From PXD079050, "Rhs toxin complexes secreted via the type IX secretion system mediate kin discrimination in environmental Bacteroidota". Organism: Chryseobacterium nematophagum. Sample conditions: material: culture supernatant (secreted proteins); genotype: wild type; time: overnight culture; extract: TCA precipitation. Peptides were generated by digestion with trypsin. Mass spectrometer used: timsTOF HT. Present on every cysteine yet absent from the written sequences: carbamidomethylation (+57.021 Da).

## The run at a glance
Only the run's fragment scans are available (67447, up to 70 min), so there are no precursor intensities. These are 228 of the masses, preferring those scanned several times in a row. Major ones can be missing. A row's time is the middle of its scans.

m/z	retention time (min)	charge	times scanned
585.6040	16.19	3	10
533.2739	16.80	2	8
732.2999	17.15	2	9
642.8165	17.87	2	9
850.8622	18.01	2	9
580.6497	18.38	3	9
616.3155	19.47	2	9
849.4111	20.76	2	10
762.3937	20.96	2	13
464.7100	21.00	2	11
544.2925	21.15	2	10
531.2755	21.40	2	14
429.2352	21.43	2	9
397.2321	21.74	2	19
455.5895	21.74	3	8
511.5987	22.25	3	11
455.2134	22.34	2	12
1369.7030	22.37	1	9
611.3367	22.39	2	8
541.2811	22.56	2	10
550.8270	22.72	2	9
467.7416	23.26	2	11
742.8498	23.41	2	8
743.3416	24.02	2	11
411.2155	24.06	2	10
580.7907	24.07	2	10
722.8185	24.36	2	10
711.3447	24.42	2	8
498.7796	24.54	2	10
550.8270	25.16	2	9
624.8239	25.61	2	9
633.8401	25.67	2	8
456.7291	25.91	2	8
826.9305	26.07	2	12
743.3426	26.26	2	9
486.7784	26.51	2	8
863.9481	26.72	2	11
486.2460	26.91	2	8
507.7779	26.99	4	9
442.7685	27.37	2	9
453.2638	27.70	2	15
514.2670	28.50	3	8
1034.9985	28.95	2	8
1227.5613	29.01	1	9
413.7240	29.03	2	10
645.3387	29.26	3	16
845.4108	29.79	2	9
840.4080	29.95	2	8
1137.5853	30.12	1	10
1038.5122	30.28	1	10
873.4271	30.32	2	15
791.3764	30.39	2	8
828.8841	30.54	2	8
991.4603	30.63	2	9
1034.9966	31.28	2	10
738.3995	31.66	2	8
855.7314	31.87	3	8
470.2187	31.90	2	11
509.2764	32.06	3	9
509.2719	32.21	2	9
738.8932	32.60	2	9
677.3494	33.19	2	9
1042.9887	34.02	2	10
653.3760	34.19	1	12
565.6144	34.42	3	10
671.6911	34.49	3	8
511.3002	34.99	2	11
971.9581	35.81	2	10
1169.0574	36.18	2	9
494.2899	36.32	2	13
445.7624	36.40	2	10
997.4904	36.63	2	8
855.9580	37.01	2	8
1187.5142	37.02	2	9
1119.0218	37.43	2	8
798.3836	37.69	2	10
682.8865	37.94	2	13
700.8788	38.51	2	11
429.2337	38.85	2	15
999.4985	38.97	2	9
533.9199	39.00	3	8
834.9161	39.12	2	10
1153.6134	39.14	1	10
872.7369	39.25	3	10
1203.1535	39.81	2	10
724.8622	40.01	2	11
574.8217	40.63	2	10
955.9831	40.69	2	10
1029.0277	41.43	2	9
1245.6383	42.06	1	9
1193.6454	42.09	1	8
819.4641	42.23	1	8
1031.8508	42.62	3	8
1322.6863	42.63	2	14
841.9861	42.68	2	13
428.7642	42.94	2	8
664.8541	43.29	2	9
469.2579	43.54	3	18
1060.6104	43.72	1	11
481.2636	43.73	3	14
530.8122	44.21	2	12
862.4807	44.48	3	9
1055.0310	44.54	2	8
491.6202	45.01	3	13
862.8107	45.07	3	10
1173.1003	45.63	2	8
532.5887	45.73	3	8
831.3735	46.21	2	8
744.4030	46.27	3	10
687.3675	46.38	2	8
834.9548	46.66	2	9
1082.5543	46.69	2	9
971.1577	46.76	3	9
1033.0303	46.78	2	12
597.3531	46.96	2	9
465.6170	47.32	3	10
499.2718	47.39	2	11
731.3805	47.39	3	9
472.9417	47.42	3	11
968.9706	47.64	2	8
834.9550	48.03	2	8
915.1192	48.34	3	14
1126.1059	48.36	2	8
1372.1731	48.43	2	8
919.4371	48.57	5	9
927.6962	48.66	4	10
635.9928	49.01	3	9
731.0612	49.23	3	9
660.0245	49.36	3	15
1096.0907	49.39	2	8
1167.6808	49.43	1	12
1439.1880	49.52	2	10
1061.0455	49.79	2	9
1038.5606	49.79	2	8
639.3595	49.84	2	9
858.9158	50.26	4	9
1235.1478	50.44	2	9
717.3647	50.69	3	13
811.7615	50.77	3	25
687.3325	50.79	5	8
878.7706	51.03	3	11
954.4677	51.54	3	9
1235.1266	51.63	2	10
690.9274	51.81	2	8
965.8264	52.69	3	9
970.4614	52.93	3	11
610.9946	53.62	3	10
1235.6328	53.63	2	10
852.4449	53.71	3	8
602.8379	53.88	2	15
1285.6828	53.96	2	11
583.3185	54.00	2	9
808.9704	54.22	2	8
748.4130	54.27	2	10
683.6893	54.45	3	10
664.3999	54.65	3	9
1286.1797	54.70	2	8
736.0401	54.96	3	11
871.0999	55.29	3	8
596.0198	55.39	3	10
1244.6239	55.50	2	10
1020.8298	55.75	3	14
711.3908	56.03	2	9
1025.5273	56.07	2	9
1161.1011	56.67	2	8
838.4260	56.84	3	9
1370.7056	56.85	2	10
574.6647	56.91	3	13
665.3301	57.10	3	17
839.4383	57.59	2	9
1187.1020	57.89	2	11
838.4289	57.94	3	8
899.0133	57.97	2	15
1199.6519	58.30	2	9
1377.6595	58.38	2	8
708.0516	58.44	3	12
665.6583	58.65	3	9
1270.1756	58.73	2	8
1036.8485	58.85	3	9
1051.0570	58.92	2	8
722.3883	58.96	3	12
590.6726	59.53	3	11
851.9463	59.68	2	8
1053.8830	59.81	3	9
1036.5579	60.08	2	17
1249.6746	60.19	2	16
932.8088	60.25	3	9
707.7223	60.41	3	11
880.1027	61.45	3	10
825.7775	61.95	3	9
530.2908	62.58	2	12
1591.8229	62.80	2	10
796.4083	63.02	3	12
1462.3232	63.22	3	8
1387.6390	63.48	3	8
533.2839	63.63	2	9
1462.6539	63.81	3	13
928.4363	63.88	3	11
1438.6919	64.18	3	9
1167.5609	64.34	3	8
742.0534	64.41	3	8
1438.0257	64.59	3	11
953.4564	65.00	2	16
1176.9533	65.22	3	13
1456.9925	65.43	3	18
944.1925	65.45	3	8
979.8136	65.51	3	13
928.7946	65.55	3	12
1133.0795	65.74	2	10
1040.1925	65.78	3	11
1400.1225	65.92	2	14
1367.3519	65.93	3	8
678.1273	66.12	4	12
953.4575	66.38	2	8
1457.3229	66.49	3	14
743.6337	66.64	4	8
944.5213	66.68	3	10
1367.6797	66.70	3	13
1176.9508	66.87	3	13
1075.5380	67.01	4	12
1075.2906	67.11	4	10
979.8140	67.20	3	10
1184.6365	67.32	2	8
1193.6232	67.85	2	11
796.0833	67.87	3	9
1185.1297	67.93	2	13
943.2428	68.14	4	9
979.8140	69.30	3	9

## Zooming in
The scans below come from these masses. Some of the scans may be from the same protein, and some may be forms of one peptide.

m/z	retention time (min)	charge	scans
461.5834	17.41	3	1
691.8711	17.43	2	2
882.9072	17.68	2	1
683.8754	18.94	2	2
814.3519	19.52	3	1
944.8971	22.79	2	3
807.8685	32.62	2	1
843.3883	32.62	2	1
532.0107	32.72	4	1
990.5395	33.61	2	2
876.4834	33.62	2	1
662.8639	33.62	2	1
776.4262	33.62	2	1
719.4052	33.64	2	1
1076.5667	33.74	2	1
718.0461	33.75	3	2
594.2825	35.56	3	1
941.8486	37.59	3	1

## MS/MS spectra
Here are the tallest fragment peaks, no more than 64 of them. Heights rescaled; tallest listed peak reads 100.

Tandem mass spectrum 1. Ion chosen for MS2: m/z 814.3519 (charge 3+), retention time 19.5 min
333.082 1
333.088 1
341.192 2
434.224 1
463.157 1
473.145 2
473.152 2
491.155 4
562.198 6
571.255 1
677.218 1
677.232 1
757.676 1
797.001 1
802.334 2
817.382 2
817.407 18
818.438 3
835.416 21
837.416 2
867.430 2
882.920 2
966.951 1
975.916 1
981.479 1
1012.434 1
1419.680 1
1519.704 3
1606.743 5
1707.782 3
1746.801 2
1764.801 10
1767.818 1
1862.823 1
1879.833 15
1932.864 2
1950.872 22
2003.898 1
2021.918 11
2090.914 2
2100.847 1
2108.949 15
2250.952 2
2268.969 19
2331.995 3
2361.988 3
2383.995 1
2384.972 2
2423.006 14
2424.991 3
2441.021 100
Best candidate: GDCSAADGTSTGGHWNPAKDDHGK (prob. 99%)
Fragment annotation:
333.082 1 unknown
333.088 1 b3
341.192 2 y3
434.224 1 y8++
463.157 1 unknown
473.145 2 b5-H2O
473.152 2 unknown
491.155 4 b5
562.198 6 b6
571.255 1 y5
677.218 1 b7
677.232 1 unknown
757.676 1 unknown
797.001 1 unknown
802.334 2 unknown
817.382 2 unknown
817.407 18 unknown
818.438 3 unknown
835.416 21 unknown
837.416 2 unknown
867.430 2 y8
882.920 2 y17++
966.951 1 y19-H2O++
975.916 1 unknown
981.479 1 y9
1012.434 1 unknown
1419.680 1 unknown
1519.704 3 y14
1606.743 5 y15
1707.782 3 y16
1746.801 2 y17-H2O
1764.801 10 y17
1767.818 1 unknown
1862.823 1 y18-NH3
1879.833 15 y18
1932.864 2 y19-H2O
1950.872 22 y19
2003.898 1 y20-H2O
2021.918 11 y20
2090.914 2 y21-H2O
2100.847 1 b21
2108.949 15 y21
2250.952 2 y22-H2O
2268.969 19 y22
2331.995 3 unknown
2361.988 3 unknown
2383.995 1 y23
2384.972 2 unknown
2423.006 14 unknown
2424.991 3 unknown
2441.021 100 prec

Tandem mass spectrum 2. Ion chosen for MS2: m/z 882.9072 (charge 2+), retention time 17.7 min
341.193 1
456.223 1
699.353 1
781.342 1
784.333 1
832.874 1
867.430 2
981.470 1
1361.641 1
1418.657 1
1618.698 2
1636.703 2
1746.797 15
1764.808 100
Relative to scan 1, the neutral mass is about 676.23 Da lighter. Recurring here: that scan's y3, y8 and y9.
Best candidate: GTSTGGHWNPAKDDHGK (prob. 90%)
Fragment annotation:
341.193 1 y3
456.223 1 y4
699.353 1 y6
781.342 1 b15++
784.333 1 b8
832.874 1 unknown
867.430 2 y8
981.470 1 y9
1361.641 1 y12
1418.657 1 y13
1618.698 2 b16
1636.703 2 unknown
1746.797 15 unknown
1764.808 100 prec

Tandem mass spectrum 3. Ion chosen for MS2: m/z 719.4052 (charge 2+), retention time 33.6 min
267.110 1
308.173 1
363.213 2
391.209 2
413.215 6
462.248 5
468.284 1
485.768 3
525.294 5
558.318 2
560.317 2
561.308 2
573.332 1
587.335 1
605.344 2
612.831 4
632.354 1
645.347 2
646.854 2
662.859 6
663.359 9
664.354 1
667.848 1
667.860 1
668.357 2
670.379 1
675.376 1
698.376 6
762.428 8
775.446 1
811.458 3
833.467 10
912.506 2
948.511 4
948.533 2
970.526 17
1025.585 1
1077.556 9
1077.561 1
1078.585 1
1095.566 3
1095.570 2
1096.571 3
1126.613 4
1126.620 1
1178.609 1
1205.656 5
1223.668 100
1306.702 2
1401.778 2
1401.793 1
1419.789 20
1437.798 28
Best candidate: LTPGVHAVHIHEK (prob. 99%)
Fragment annotation:
267.110 1 int(HE)
308.173 1 int(VHA)
363.213 2 unknown
391.209 2 int(PGVH)
413.215 6 y3
462.248 5 int(PGVHA)
468.284 1 b5
485.768 3 y8++
525.294 5 unknown
558.318 2 unknown
560.317 2 unknown
561.308 2 unknown
573.332 1 unknown
587.335 1 b6-H2O
605.344 2 b6
612.831 4 unknown
632.354 1 unknown
645.347 2 y5-H2O
646.854 2 unknown
662.859 6 y12++
663.359 9 y5
664.354 1 unknown
667.848 1 unknown
667.860 1 unknown
668.357 2 unknown
670.379 1 unknown
675.376 1 unknown
698.376 6 unknown
762.428 8 y6
775.446 1 b8
811.458 3 unknown
833.467 10 y7
912.506 2 b9
948.511 4 unknown
948.533 2 unknown
970.526 17 y8
1025.585 1 b10
1077.556 9 unknown
1077.561 1 unknown
1078.585 1 unknown
1095.566 3 unknown
1095.570 2 unknown
1096.571 3 unknown
1126.613 4 y10
1126.620 1 unknown
1178.609 1 unknown
1205.656 5 y11-H2O
1223.668 100 y11
1306.702 2 y12-H2O
1401.778 2 unknown
1401.793 1 unknown
1419.789 20 unknown
1437.798 28 prec

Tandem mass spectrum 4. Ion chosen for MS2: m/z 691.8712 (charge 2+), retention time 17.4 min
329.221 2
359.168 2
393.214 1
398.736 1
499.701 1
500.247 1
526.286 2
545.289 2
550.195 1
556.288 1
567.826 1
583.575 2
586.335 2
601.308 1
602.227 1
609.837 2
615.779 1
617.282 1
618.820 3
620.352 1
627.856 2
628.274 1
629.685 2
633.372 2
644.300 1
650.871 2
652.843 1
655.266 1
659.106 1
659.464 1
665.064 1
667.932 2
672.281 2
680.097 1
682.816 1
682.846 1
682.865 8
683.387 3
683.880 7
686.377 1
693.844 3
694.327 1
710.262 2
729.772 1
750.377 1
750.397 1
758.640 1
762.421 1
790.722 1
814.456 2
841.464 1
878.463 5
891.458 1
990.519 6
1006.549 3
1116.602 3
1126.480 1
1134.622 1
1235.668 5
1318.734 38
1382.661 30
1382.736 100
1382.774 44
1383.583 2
Best candidate: FTQKKEEVVM(ox)K (prob. 90%)
Fragment annotation:
329.221 2 y3-CH4SO
359.168 2 b3-H2O
393.214 1 y3
398.736 1 unknown
499.701 1 unknown
500.247 1 unknown
526.286 2 unknown
545.289 2 unknown
550.195 1 unknown
556.288 1 unknown
567.826 1 unknown
583.575 2 unknown
586.335 2 unknown
601.308 1 unknown
602.227 1 unknown
609.837 2 unknown
615.779 1 unknown
617.282 1 unknown
618.820 3 b10++
620.352 1 unknown
627.856 2 unknown
628.274 1 unknown
629.685 2 unknown
633.372 2 b5
644.300 1 unknown
650.871 2 unknown
652.843 1 unknown
655.266 1 unknown
659.106 1 unknown
659.464 1 unknown
665.064 1 unknown
667.932 2 unknown
672.281 2 unknown
680.097 1 unknown
682.816 1 unknown
682.846 1 unknown
682.865 8 prec-H2O++
683.387 3 unknown
683.880 7 unknown
686.377 1 y6-CH4SO
693.844 3 unknown
694.327 1 unknown
710.262 2 unknown
729.772 1 unknown
750.377 1 y6
750.397 1 unknown
758.640 1 unknown
762.421 1 b6
790.722 1 unknown
814.456 2 unknown
841.464 1 unknown
878.463 5 y7
891.458 1 b7
990.519 6 b8
1006.549 3 y8
1116.602 3 y9-H2O
1126.480 1 unknown
1134.622 1 y9
1235.668 5 y10
1318.734 38 unknown
1382.661 30 unknown
1382.736 100 prec
1382.774 44 unknown
1383.583 2 unknown

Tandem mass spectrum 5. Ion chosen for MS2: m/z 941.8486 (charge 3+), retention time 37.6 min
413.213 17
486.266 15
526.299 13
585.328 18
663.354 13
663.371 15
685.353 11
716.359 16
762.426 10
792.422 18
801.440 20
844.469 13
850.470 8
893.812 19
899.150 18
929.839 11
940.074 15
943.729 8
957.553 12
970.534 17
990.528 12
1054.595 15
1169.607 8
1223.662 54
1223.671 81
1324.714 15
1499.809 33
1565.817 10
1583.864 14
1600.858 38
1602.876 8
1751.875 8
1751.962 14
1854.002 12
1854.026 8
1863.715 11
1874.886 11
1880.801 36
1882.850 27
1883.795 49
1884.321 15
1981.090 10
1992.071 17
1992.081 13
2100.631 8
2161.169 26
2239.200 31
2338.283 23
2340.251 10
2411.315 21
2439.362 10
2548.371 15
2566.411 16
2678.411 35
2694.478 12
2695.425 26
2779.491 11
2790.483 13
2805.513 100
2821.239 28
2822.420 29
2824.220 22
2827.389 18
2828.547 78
Against scan 3, this peptide measures about 1385.73 Da heavier. The peaks in common include that scan's y3, y5, y6, y8 and y11. Shifted by that mass: that scan's b5 to 1854.002 (b17 here), b8 to 2161.169 (b20 here), b10 to 2411.315 (b22 here).
Best candidate: KEEVVMKLDVTNLTPGVHAVHIHEK (prob. 99%)
Fragment annotation:
413.213 17 y3
486.266 15 unknown
526.299 13 y4
585.328 18 b5
663.354 13 y5
663.371 15 unknown
685.353 11 b12-NH3++
716.359 16 b6
762.426 10 y6
792.422 18 b14-NH3++
801.440 20 unknown
844.469 13 b7
850.470 8 unknown
893.812 19 unknown
899.150 18 y24+++
929.839 11 unknown
940.074 15 unknown
943.729 8 unknown
957.553 12 b8
970.534 17 y8
990.528 12 y18++
1054.595 15 y19++
1169.607 8 unknown
1223.662 54 y11
1223.671 81 unknown
1324.714 15 y12
1499.809 33 b13
1565.817 10 unknown
1583.864 14 b14-NH3
1600.858 38 b14
1602.876 8 unknown
1751.875 8 unknown
1751.962 14 y16
1854.002 12 b17
1854.026 8 unknown
1863.715 11 unknown
1874.886 11 unknown
1880.801 36 unknown
1882.850 27 unknown
1883.795 49 unknown
1884.321 15 unknown
1981.090 10 unknown
1992.071 17 unknown
1992.081 13 unknown
2100.631 8 unknown
2161.169 26 b20
2239.200 31 y20
2338.283 23 y21
2340.251 10 unknown
2411.315 21 b22
2439.362 10 unknown
2548.371 15 b23
2566.411 16 y23
2678.411 35 y24-NH3
2694.478 12 unknown
2695.425 26 y24
2779.491 11 unknown
2790.483 13 unknown
2805.513 100 unknown
2821.239 28 unknown
2822.420 29 unknown
2824.220 22 unknown
2827.389 18 unknown
2828.547 78 unknown

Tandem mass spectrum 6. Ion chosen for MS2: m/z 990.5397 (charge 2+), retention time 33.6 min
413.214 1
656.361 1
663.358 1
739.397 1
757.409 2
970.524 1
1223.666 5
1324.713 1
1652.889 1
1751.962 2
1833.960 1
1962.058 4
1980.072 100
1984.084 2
Compared with scan 3, the neutral mass is about 542.27 Da heavier. Shared peaks include that scan's y3, y5, y8 and y11.
Best candidate: LDVTNLTPGVHAVHIHEK (prob. 90%)
Fragment annotation:
413.214 1 y3
656.361 1 b6
663.358 1 y5
739.397 1 b7-H2O
757.409 2 b7
970.524 1 y8
1223.666 5 y11
1324.713 1 y12
1652.889 1 y15
1751.962 2 y16
1833.960 1 b17
1962.058 4 unknown
1980.072 100 prec
1984.084 2 unknown

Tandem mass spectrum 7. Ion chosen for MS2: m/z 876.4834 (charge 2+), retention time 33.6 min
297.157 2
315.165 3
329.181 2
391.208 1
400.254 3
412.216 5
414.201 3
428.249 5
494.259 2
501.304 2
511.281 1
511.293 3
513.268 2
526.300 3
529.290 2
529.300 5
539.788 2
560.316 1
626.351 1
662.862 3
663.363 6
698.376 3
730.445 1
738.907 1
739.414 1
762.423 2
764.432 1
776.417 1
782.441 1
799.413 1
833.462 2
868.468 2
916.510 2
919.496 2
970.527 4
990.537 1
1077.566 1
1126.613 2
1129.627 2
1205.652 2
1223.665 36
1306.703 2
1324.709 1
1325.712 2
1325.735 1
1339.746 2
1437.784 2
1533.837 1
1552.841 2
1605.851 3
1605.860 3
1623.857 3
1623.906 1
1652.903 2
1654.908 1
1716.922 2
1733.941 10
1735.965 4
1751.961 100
Against scan 6, the neutral mass is about 228.11 Da lighter. Recurring here: scan 6's y5, y8, y11, y12 and y15. Moved by the same mass: scan 6's b6 to 428.249 (b4 here), b7 to 529.300 (b5 here), b17 to 1605.851 (b15 here).
Best candidate: VTNLTPGVHAVHIHEK (prob. 99%)
Fragment annotation:
297.157 2 b3-H2O
315.165 3 b3
329.181 2 int(TNL)
391.208 1 int(PGVH)
400.254 3 a4
412.216 5 unknown
414.201 3 unknown
428.249 5 b4
494.259 2 unknown
501.304 2 a5
511.281 1 unknown
511.293 3 b5-H2O
513.268 2 unknown
526.300 3 y4
529.290 2 unknown
529.300 5 b5
539.788 2 unknown
560.316 1 unknown
626.351 1 b6
662.862 3 y12++
663.363 6 y5
698.376 3 unknown
730.445 1 unknown
738.907 1 b14++
739.414 1 b14++ isotope
762.423 2 y6
764.432 1 b8-H2O
776.417 1 y14++
782.441 1 b8
799.413 1 unknown
833.462 2 y7
868.468 2 unknown
916.510 2 unknown
919.496 2 b9
970.527 4 y8
990.537 1 b10
1077.566 1 unknown
1126.613 2 y10
1129.627 2 unknown
1205.652 2 y11-H2O
1223.665 36 y11
1306.703 2 y12-H2O
1324.709 1 y12
1325.712 2 y12 isotope
1325.735 1 unknown
1339.746 2 b13
1437.784 2 y13
1533.837 1 y14-H2O
1552.841 2 unknown
1605.851 3 b15
1605.860 3 unknown
1623.857 3 unknown
1623.906 1 unknown
1652.903 2 y15
1654.908 1 unknown
1716.922 2 unknown
1733.941 10 unknown
1735.965 4 unknown
1751.961 100 prec

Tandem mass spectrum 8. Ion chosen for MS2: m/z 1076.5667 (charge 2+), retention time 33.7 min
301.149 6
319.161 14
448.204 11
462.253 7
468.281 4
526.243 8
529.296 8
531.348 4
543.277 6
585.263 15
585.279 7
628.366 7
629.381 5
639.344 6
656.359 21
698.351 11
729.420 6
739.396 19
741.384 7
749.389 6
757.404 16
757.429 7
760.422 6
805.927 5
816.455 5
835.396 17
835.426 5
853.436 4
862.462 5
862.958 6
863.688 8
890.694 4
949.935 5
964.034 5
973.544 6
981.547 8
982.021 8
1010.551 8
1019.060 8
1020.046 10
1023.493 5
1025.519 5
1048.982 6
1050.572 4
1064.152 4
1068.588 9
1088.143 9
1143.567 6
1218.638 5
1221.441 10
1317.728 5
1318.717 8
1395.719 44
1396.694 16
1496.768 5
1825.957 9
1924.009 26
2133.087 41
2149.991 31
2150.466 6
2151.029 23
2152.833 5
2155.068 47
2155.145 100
Compared with scan 6, the neutral mass is about 172.05 Da heavier. The peaks in common include scan 6's b6 and b7. Moved by the same mass: that scan's y3 to 585.263 (y5 here), y5 to 835.396 (y7 here), y11 to 1395.719 (y13 here), y12 to 1496.768 (y14 here), y16 to 1924.009 (y18 here).
Best candidate: LDVTNLTPGVHAVHIHEKGD (prob. 99%)
Fragment annotation:
301.149 6 y3-H2O
319.161 14 y3
448.204 11 y4
462.253 7 unknown
468.281 4 unknown
526.243 8 b5-NH3
529.296 8 unknown
531.348 4 unknown
543.277 6 b5
585.263 15 y5
585.279 7 unknown
628.366 7 a6
629.381 5 unknown
639.344 6 b6-NH3
656.359 21 b6
698.351 11 y6
729.420 6 unknown
739.396 19 b7-H2O
741.384 7 unknown
749.389 6 unknown
757.404 16 b7
757.429 7 unknown
760.422 6 unknown
805.927 5 unknown
816.455 5 unknown
835.396 17 y7
835.426 5 unknown
853.436 4 y16-H2O++
862.462 5 y16++
862.958 6 y16++ isotope
863.688 8 unknown
890.694 4 unknown
949.935 5 unknown
964.034 5 unknown
973.544 6 unknown
981.547 8 b18++
982.021 8 unknown
1010.551 8 b10
1019.060 8 unknown
1020.046 10 unknown
1023.493 5 unknown
1025.519 5 unknown
1048.982 6 unknown
1050.572 4 unknown
1064.152 4 unknown
1068.588 9 unknown
1088.143 9 unknown
1143.567 6 unknown
1218.638 5 b12
1221.441 10 unknown
1317.728 5 b13
1318.717 8 unknown
1395.719 44 y13
1396.694 16 unknown
1496.768 5 y14
1825.957 9 unknown
1924.009 26 y18
2133.087 41 unknown
2149.991 31 unknown
2150.466 6 unknown
2151.029 23 unknown
2152.833 5 unknown
2155.068 47 unknown
2155.145 100 unknown

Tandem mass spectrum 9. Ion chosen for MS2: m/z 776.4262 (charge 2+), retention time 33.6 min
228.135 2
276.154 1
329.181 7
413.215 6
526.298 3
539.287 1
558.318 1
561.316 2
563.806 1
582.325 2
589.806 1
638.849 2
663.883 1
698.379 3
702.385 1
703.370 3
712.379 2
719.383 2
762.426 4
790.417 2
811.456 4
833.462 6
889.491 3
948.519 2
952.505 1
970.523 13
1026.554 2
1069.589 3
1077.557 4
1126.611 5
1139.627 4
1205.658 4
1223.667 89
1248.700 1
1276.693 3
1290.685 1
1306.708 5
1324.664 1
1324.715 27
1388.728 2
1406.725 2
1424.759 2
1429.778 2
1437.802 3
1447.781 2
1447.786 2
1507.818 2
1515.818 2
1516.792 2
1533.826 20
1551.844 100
Against scan 3, this peptide measures about 114.04 Da heavier. The peaks in common include scan 3's y3, y6, y7, y8, y10 and y11. Moved by the same mass: scan 3's b5 to 582.325 (b6 here), b6 to 719.383 (b7 here), b8 to 889.491 (b9 here), b9 to 1026.554 (b10 here), b10 to 1139.627 (b11 here).
Best candidate: NLTPGVHAVHIHEK (prob. 99%)
Fragment annotation:
228.135 2 b2
276.154 1 y2
329.181 7 b3
413.215 6 y3
526.298 3 y4
539.287 1 unknown
558.318 1 unknown
561.316 2 b11-H2O++
563.806 1 y10++
582.325 2 b6
589.806 1 unknown
638.849 2 b12++
663.883 1 unknown
698.379 3 unknown
702.385 1 unknown
703.370 3 b13++
712.379 2 unknown
719.383 2 b7
762.426 4 y6
790.417 2 b8
811.456 4 unknown
833.462 6 y7
889.491 3 b9
948.519 2 unknown
952.505 1 y8-H2O
970.523 13 y8
1026.554 2 b10
1069.589 3 y9
1077.557 4 unknown
1126.611 5 y10
1139.627 4 b11
1205.658 4 y11-H2O
1223.667 89 y11
1248.700 1 a12
1276.693 3 b12
1290.685 1 unknown
1306.708 5 y12-H2O
1324.664 1 unknown
1324.715 27 y12
1388.728 2 unknown
1406.725 2 unknown
1424.759 2 unknown
1429.778 2 unknown
1437.802 3 y13
1447.781 2 unknown
1447.786 2 unknown
1507.818 2 unknown
1515.818 2 unknown
1516.792 2 unknown
1533.826 20 unknown
1551.844 100 prec

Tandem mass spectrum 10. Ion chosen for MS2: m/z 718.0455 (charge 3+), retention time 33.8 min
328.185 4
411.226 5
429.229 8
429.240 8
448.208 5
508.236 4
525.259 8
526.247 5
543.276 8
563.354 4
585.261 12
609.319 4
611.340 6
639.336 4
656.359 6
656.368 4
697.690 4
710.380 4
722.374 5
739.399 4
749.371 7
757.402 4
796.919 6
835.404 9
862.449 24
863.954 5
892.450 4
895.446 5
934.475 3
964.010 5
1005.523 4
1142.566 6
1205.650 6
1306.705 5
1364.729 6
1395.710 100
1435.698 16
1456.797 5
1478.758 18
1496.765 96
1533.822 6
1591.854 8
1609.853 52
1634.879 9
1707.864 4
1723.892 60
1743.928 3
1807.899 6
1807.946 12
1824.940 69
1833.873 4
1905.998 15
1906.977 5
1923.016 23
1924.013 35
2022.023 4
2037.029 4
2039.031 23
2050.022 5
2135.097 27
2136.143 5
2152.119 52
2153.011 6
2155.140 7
The same neutral mass as scan 8, at another charge and at about the same time. The peaks in common include that scan's b7, y4, y5, y7, y13, y14, y16++ and y18.
Best candidate: LDVTNLTPGVHAVHIHEKGD (prob. 99%)
Fragment annotation:
328.185 4 b3
411.226 5 b4-H2O
429.229 8 b4
429.240 8 unknown
448.208 5 y4
508.236 4 unknown
525.259 8 b5-H2O
526.247 5 b5-NH3
543.276 8 b5
563.354 4 unknown
585.261 12 y5
609.319 4 unknown
611.340 6 unknown
639.336 4 b6-NH3
656.359 6 b6
656.368 4 unknown
697.690 4 unknown
710.380 4 unknown
722.374 5 unknown
739.399 4 b7-H2O
749.371 7 unknown
757.402 4 b7
796.919 6 y15-NH3++
835.404 9 y7
862.449 24 y16++
863.954 5 unknown
892.450 4 unknown
895.446 5 unknown
934.475 3 y8
964.010 5 unknown
1005.523 4 y9
1142.566 6 y10
1205.650 6 unknown
1306.705 5 unknown
1364.729 6 unknown
1395.710 100 y13
1435.698 16 unknown
1456.797 5 unknown
1478.758 18 y14-H2O
1496.765 96 y14
1533.822 6 unknown
1591.854 8 y15-H2O
1609.853 52 y15
1634.879 9 unknown
1707.864 4 unknown
1723.892 60 y16
1743.928 3 unknown
1807.899 6 y17-NH3
1807.946 12 unknown
1824.940 69 y17
1833.873 4 unknown
1905.998 15 y18-H2O
1906.977 5 y18-NH3
1923.016 23 unknown
1924.013 35 y18
2022.023 4 y19-NH3
2037.029 4 unknown
2039.031 23 y19
2050.022 5 unknown
2135.097 27 unknown
2136.143 5 unknown
2152.119 52 prec
2153.011 6 unknown
2155.140 7 unknown

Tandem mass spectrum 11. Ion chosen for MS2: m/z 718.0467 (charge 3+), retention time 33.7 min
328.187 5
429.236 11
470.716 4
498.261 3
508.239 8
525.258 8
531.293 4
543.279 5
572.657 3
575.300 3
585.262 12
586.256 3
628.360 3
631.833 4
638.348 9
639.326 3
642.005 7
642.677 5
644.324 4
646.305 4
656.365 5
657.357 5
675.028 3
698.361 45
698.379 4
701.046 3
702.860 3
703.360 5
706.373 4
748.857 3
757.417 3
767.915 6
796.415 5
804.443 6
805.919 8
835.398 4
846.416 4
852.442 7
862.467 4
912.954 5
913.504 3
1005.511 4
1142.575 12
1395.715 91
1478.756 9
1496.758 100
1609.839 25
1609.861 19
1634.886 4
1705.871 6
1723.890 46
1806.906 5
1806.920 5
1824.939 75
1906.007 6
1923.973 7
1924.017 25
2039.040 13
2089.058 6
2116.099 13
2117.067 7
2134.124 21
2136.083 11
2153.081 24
Same neutral mass as scan 8, at another charge and at about the same time. Recurring here: that scan's b5, b6, b7, y5, y7, y13, y14 and y18.
Best candidate: LDVTNLTPGVHAVHIHEKGD (prob. 99%)
Fragment annotation:
328.187 5 b3
429.236 11 b4
470.716 4 unknown
498.261 3 unknown
508.239 8 unknown
525.258 8 b5-H2O
531.293 4 unknown
543.279 5 b5
572.657 3 unknown
575.300 3 unknown
585.262 12 y5
586.256 3 unknown
628.360 3 unknown
631.833 4 unknown
638.348 9 b6-H2O
639.326 3 b6-NH3
642.005 7 y18+++
642.677 5 unknown
644.324 4 unknown
646.305 4 unknown
656.365 5 b6
657.357 5 unknown
675.028 3 unknown
698.361 45 y13++
698.379 4 unknown
701.046 3 unknown
702.860 3 unknown
703.360 5 unknown
706.373 4 unknown
748.857 3 unknown
757.417 3 b7
767.915 6 unknown
796.415 5 y15-H2O++
804.443 6 unknown
805.919 8 unknown
835.398 4 y7
846.416 4 unknown
852.442 7 unknown
862.467 4 unknown
912.954 5 unknown
913.504 3 unknown
1005.511 4 y9
1142.575 12 y10
1395.715 91 y13
1478.756 9 y14-H2O
1496.758 100 y14
1609.839 25 y15
1609.861 19 unknown
1634.886 4 unknown
1705.871 6 y16-H2O
1723.890 46 y16
1806.906 5 unknown
1806.920 5 y17-H2O
1824.939 75 y17
1906.007 6 y18-H2O
1923.973 7 unknown
1924.017 25 y18
2039.040 13 y19
2089.058 6 unknown
2116.099 13 unknown
2117.067 7 unknown
2134.124 21 unknown
2136.083 11 unknown
2153.081 24 unknown

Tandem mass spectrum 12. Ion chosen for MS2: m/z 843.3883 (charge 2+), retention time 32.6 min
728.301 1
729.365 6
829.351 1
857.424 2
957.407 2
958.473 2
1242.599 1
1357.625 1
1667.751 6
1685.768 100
Best candidate: AAADDFHTQPTGNAGGR (prob. 90%)
Fragment annotation:
728.301 1 b7
729.365 6 y8
829.351 1 b8
857.424 2 y9
957.407 2 b9
958.473 2 y10
1242.599 1 y12
1357.625 1 y13
1667.751 6 unknown
1685.768 100 prec

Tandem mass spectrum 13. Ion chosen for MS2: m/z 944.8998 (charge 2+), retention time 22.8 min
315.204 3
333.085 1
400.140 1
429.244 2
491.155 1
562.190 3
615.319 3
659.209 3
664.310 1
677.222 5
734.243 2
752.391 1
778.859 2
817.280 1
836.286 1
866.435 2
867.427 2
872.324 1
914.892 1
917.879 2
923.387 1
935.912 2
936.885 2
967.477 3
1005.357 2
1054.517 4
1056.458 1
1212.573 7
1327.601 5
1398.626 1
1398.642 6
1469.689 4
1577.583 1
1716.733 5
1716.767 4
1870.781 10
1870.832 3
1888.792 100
Relative to scan 1, the neutral mass is about 552.25 Da lighter. Shared peaks include that scan's b3, b5, b6 and b7. Shifted by that mass: that scan's y14 to 967.477 (y9 here), y15 to 1054.517 (y10 here), y17 to 1212.573 (y12 here), y18 to 1327.601 (y13 here), y19 to 1398.642 (y14 here).
Best candidate: GDCSAADGTSTGGHWNPAK (prob. 99%)
Fragment annotation:
315.204 3 y3
333.085 1 b3
400.140 1 unknown
429.244 2 y4
491.155 1 b5
562.190 3 b6
615.319 3 y5
659.209 3 b7-H2O
664.310 1 y13++
677.222 5 b7
734.243 2 b8
752.391 1 y6
778.859 2 y16++
817.280 1 b9-H2O
836.286 1 unknown
866.435 2 y8
867.427 2 unknown
872.324 1 unknown
914.892 1 unknown
917.879 2 unknown
923.387 1 unknown
935.912 2 unknown
936.885 2 unknown
967.477 3 y9
1005.357 2 b11-H2O
1054.517 4 y10
1056.458 1 unknown
1212.573 7 y12
1327.601 5 y13
1398.626 1 unknown
1398.642 6 y14
1469.689 4 y15
1577.583 1 unknown
1716.733 5 y17
1716.767 4 unknown
1870.781 10 unknown
1870.832 3 unknown
1888.792 100 prec

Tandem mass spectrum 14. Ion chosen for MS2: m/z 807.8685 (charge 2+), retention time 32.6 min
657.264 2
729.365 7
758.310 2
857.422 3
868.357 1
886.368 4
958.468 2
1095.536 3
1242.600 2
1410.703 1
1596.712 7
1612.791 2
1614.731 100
Relative to scan 12, the neutral mass is about 71.04 Da lighter. Shared peaks include scan 12's y8, y9, y10 and y12. Shifted by that mass: scan 12's b7 to 657.264 (b6 here), b8 to 758.310 (b7 here), b9 to 886.368 (b8 here).
Best candidate: AADDFHTQPTGNAGGR (prob. 90%)
Fragment annotation:
657.264 2 b6
729.365 7 y8
758.310 2 b7
857.422 3 y9
868.357 1 b8-H2O
886.368 4 b8
958.468 2 y10
1095.536 3 y11
1242.600 2 y12
1410.703 1 unknown
1596.712 7 unknown
1612.791 2 unknown
1614.731 100 prec

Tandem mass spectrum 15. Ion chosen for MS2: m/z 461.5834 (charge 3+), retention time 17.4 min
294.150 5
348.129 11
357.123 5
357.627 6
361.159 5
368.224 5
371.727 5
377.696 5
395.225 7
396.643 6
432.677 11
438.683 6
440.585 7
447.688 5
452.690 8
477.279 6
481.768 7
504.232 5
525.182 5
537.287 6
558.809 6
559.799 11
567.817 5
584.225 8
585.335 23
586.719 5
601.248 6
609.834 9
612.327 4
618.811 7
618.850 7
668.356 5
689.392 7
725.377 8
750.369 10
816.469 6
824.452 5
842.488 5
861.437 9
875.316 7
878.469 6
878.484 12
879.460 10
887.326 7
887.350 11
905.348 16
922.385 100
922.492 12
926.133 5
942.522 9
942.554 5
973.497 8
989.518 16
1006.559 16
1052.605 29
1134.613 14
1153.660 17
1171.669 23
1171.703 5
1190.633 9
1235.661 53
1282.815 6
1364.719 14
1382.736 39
Same neutral mass as scan 4, at another charge and at about the same time. Shared peaks include that scan's b10++, y6, y7, y8, y9 and y10.
Best candidate: FTQKKEEVVM(ox)K (prob. 99%)
Fragment annotation:
294.150 5 y2
348.129 11 unknown
357.123 5 unknown
357.627 6 unknown
361.159 5 unknown
368.224 5 unknown
371.727 5 unknown
377.696 5 unknown
395.225 7 unknown
396.643 6 unknown
432.677 11 unknown
438.683 6 unknown
440.585 7 unknown
447.688 5 unknown
452.690 8 unknown
477.279 6 unknown
481.768 7 unknown
504.232 5 unknown
525.182 5 unknown
537.287 6 unknown
558.809 6 y9-H2O++
559.799 11 unknown
567.817 5 y9++
584.225 8 unknown
585.335 23 unknown
586.719 5 unknown
601.248 6 unknown
609.834 9 y10-NH3++
612.327 4 unknown
618.811 7 b10++
618.850 7 unknown
668.356 5 unknown
689.392 7 unknown
725.377 8 unknown
750.369 10 y6
816.469 6 unknown
824.452 5 unknown
842.488 5 unknown
861.437 9 y7-NH3
875.316 7 unknown
878.469 6 y7
878.484 12 unknown
879.460 10 unknown
887.326 7 unknown
887.350 11 unknown
905.348 16 unknown
922.385 100 unknown
922.492 12 unknown
926.133 5 unknown
942.522 9 unknown
942.554 5 y8-CH4SO
973.497 8 b8-NH3
989.518 16 y8-NH3
1006.559 16 y8
1052.605 29 unknown
1134.613 14 y9
1153.660 17 unknown
1171.669 23 y10-CH4SO
1171.703 5 unknown
1190.633 9 unknown
1235.661 53 y10
1282.815 6 unknown
1364.719 14 unknown
1382.736 39 prec

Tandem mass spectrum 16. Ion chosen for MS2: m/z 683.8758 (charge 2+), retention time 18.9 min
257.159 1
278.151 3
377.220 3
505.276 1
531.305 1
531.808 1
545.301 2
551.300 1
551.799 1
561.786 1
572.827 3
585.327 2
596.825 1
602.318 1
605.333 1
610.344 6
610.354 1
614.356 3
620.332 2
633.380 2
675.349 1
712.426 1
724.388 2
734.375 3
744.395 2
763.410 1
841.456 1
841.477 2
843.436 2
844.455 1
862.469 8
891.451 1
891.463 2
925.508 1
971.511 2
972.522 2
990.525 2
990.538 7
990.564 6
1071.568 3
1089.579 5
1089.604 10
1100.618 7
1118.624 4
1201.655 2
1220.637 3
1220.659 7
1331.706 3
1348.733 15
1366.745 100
Relative to scan 4, this peptide measures about 15.99 Da lighter. Recurring here: that scan's b7 and b8. Shifted by that mass: scan 4's y3 to 377.220, y6 to 734.375, y7 to 862.469, y8 to 990.564, y9 to 1118.624.
Best candidate: FTQKKEEVVMK (prob. 99%)
Fragment annotation:
257.159 1 unknown
278.151 3 y2
377.220 3 y3
505.276 1 b4
531.305 1 unknown
531.808 1 unknown
545.301 2 b9++
551.300 1 y9-NH3++
551.799 1 y9-NH3++ isotope
561.786 1 unknown
572.827 3 unknown
585.327 2 unknown
596.825 1 unknown
602.318 1 unknown
605.333 1 y5
610.344 6 y10++
610.354 1 unknown
614.356 3 unknown
620.332 2 unknown
633.380 2 unknown
675.349 1 unknown
712.426 1 unknown
724.388 2 unknown
734.375 3 y6
744.395 2 b6-H2O
763.410 1 unknown
841.456 1 unknown
841.477 2 unknown
843.436 2 unknown
844.455 1 y7-H2O
862.469 8 y7
891.451 1 unknown
891.463 2 b7
925.508 1 unknown
971.511 2 unknown
972.522 2 b8-H2O
990.525 2 b8
990.538 7 unknown
990.564 6 y8
1071.568 3 unknown
1089.579 5 unknown
1089.604 10 b9
1100.618 7 y9-H2O
1118.624 4 y9
1201.655 2 y10-H2O
1220.637 3 b10
1220.659 7 unknown
1331.706 3 unknown
1348.733 15 unknown
1366.745 100 prec

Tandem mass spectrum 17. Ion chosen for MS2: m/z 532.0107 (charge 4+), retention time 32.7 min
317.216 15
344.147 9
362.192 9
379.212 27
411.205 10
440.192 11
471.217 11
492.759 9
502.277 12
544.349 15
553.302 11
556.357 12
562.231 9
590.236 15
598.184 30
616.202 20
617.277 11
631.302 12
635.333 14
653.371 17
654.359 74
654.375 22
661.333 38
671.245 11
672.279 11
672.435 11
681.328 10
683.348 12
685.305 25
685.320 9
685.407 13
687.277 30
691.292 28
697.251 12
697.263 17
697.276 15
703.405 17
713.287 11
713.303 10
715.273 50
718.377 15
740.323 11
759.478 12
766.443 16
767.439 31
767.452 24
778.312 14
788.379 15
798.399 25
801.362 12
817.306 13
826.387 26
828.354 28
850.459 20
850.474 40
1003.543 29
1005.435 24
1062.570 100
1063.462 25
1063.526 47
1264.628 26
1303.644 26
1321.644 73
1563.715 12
Best candidate: TDKWCIGCTDESKNIIGK (prob. 90%)
Fragment annotation:
317.216 15 y3
344.147 9 unknown
362.192 9 unknown
379.212 27 unknown
411.205 10 unknown
440.192 11 unknown
471.217 11 unknown
492.759 9 unknown
502.277 12 y9++
544.349 15 y5
553.302 11 unknown
556.357 12 unknown
562.231 9 unknown
590.236 15 unknown
598.184 30 unknown
616.202 20 unknown
617.277 11 unknown
631.302 12 unknown
635.333 14 unknown
653.371 17 unknown
654.359 74 unknown
654.375 22 unknown
661.333 38 y12++
671.245 11 unknown
672.279 11 unknown
672.435 11 y6
681.328 10 unknown
683.348 12 unknown
685.305 25 unknown
685.320 9 unknown
685.407 13 unknown
687.277 30 unknown
691.292 28 b5
697.251 12 unknown
697.263 17 unknown
697.276 15 unknown
703.405 17 unknown
713.287 11 unknown
713.303 10 unknown
715.273 50 unknown
718.377 15 unknown
740.323 11 unknown
759.478 12 y7
766.443 16 unknown
767.439 31 unknown
767.452 24 unknown
778.312 14 unknown
788.379 15 unknown
798.399 25 unknown
801.362 12 unknown
817.306 13 unknown
826.387 26 unknown
828.354 28 unknown
850.459 20 unknown
850.474 40 unknown
1003.543 29 y9
1005.435 24 unknown
1062.570 100 unknown
1063.462 25 unknown
1063.526 47 unknown
1264.628 26 y11
1303.644 26 y12-H2O
1321.644 73 y12
1563.715 12 unknown

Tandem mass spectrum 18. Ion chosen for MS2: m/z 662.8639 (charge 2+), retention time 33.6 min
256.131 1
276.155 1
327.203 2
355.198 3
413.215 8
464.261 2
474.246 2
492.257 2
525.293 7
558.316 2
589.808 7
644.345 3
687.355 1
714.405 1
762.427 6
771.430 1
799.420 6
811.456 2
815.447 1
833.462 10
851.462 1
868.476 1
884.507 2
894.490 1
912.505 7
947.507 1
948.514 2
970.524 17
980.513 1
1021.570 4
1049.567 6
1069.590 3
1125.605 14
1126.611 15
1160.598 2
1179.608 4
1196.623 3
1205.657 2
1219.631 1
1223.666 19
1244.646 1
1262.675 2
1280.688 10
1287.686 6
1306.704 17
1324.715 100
Compared with scan 3, the neutral mass is about 113.08 Da lighter. Recurring here: scan 3's y3, y6, y7, y8, y10 and y11. Moved by the same mass: scan 3's b5 to 355.198 (b4 here), b6 to 492.257 (b5 here), b9 to 799.420 (b8 here), b10 to 912.505 (b9 here).
Best candidate: TPGVHAVHIHEK (prob. 99%)
Fragment annotation:
256.131 1 b3
276.155 1 y2
327.203 2 a4
355.198 3 b4
413.215 8 y3
464.261 2 a5
474.246 2 b5-H2O
492.257 2 b5
525.293 7 unknown
558.316 2 unknown
589.808 7 b11++
644.345 3 unknown
687.355 1 unknown
714.405 1 unknown
762.427 6 y6
771.430 1 a8
799.420 6 b8
811.456 2 unknown
815.447 1 y7-H2O
833.462 10 y7
851.462 1 unknown
868.476 1 unknown
884.507 2 a9
894.490 1 b9-H2O
912.505 7 b9
947.507 1 unknown
948.514 2 unknown
970.524 17 y8
980.513 1 unknown
1021.570 4 a10
1049.567 6 b10
1069.590 3 y9
1125.605 14 unknown
1126.611 15 y10
1160.598 2 b11-H2O
1179.608 4 unknown
1196.623 3 unknown
1205.657 2 y11-H2O
1219.631 1 unknown
1223.666 19 y11
1244.646 1 unknown
1262.675 2 unknown
1280.688 10 unknown
1287.686 6 unknown
1306.704 17 unknown
1324.715 100 prec

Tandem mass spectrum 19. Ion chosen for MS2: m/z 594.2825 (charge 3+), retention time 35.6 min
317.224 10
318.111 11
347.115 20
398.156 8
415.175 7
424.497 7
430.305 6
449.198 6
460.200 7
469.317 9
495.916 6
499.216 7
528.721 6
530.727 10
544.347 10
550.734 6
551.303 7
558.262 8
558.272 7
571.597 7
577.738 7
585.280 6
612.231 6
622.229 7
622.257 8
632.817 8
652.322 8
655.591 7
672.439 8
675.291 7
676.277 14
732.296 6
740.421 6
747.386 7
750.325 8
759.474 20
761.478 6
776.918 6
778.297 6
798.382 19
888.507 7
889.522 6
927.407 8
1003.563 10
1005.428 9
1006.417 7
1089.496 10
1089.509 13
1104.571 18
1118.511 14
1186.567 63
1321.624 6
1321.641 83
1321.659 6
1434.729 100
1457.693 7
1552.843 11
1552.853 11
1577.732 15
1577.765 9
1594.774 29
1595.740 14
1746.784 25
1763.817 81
Against scan 17, this peptide measures about 344.19 Da lighter. Recurring here: scan 17's y3, y5, y6, y7 and y12.
Best candidate: WCIGCTDESKNIIGK (prob. 99%)
Fragment annotation:
317.224 10 y3
318.111 11 unknown
347.115 20 b2
398.156 8 unknown
415.175 7 unknown
424.497 7 unknown
430.305 6 y4
449.198 6 unknown
460.200 7 b3
469.317 9 int(KNII)
495.916 6 unknown
499.216 7 b4-H2O
528.721 6 unknown
530.727 10 unknown
544.347 10 y5
550.734 6 unknown
551.303 7 unknown
558.262 8 unknown
558.272 7 unknown
571.597 7 unknown
577.738 7 unknown
585.280 6 unknown
612.231 6 unknown
622.229 7 unknown
622.257 8 unknown
632.817 8 y11++
652.322 8 y12-H2O++
655.591 7 unknown
672.439 8 y6
675.291 7 unknown
676.277 14 b11++
732.296 6 unknown
740.421 6 unknown
747.386 7 unknown
750.325 8 unknown
759.474 20 y7
761.478 6 unknown
776.918 6 unknown
778.297 6 b6
798.382 19 unknown
888.507 7 y8
889.522 6 unknown
927.407 8 unknown
1003.563 10 unknown
1005.428 9 unknown
1006.417 7 unknown
1089.496 10 unknown
1089.509 13 unknown
1104.571 18 y10
1118.511 14 unknown
1186.567 63 unknown
1321.624 6 unknown
1321.641 83 y12
1321.659 6 unknown
1434.729 100 y13
1457.693 7 unknown
1552.843 11 unknown
1552.853 11 unknown
1577.732 15 b13
1577.765 9 unknown
1594.774 29 y14
1595.740 14 unknown
1746.784 25 unknown
1763.817 81 unknown

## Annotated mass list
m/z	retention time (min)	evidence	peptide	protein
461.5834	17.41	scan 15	FTQKKEEVVM(ox)K	Superoxide dismutase family protein (A0A3M7TDQ3)
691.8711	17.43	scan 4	FTQKKEEVVM(ox)K	Superoxide dismutase family protein (A0A3M7TDQ3)
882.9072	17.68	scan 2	GTSTGGHWNPAKDDHGK	Superoxide dismutase family protein (A0A3M7TDQ3)
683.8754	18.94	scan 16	FTQKKEEVVMK	Superoxide dismutase family protein (A0A3M7TDQ3)
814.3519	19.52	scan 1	GDCSAADGTSTGGHWNPAKDDHGK	Superoxide dismutase family protein (A0A3M7TDQ3)
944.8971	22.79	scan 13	GDCSAADGTSTGGHWNPAK	Superoxide dismutase family protein (A0A3M7TDQ3)
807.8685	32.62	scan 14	AADDFHTQPTGNAGGR	Superoxide dismutase family protein (A0A3M7TDQ3)
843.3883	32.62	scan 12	AAADDFHTQPTGNAGGR	Superoxide dismutase family protein (A0A3M7TDQ3)
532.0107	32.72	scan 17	TDKWCIGCTDESKNIIGK	Superoxide dismutase family protein (A0A3M7TDQ3)
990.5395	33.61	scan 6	LDVTNLTPGVHAVHIHEK	Superoxide dismutase family protein (A0A3M7TDQ3)
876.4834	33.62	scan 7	VTNLTPGVHAVHIHEK	Superoxide dismutase family protein (A0A3M7TDQ3)
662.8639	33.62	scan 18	TPGVHAVHIHEK	Superoxide dismutase family protein (A0A3M7TDQ3)
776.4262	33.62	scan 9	NLTPGVHAVHIHEK	Superoxide dismutase family protein (A0A3M7TDQ3)
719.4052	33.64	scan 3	LTPGVHAVHIHEK	Superoxide dismutase family protein (A0A3M7TDQ3)
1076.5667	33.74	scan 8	LDVTNLTPGVHAVHIHEKGD	Superoxide dismutase family protein (A0A3M7TDQ3)
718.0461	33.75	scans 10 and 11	LDVTNLTPGVHAVHIHEKGD	Superoxide dismutase family protein (A0A3M7TDQ3)
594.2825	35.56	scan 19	WCIGCTDESKNIIGK	Superoxide dismutase family protein (A0A3M7TDQ3)
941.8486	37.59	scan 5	KEEVVMKLDVTNLTPGVHAVHIHEK	Superoxide dismutase family protein (A0A3M7TDQ3)

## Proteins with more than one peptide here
- Scans 1, 2, 3, 4, 5, 6, 7, 8, 9, 10, 11, 12, 13, 14, 15, 16, 17, 18 and 19: 15 peptides of Superoxide dismutase family protein (D1631_03185, A0A3M7TDQ3). These scans cover residues 41-93, 121-138 and 144-160 of its 167 residues.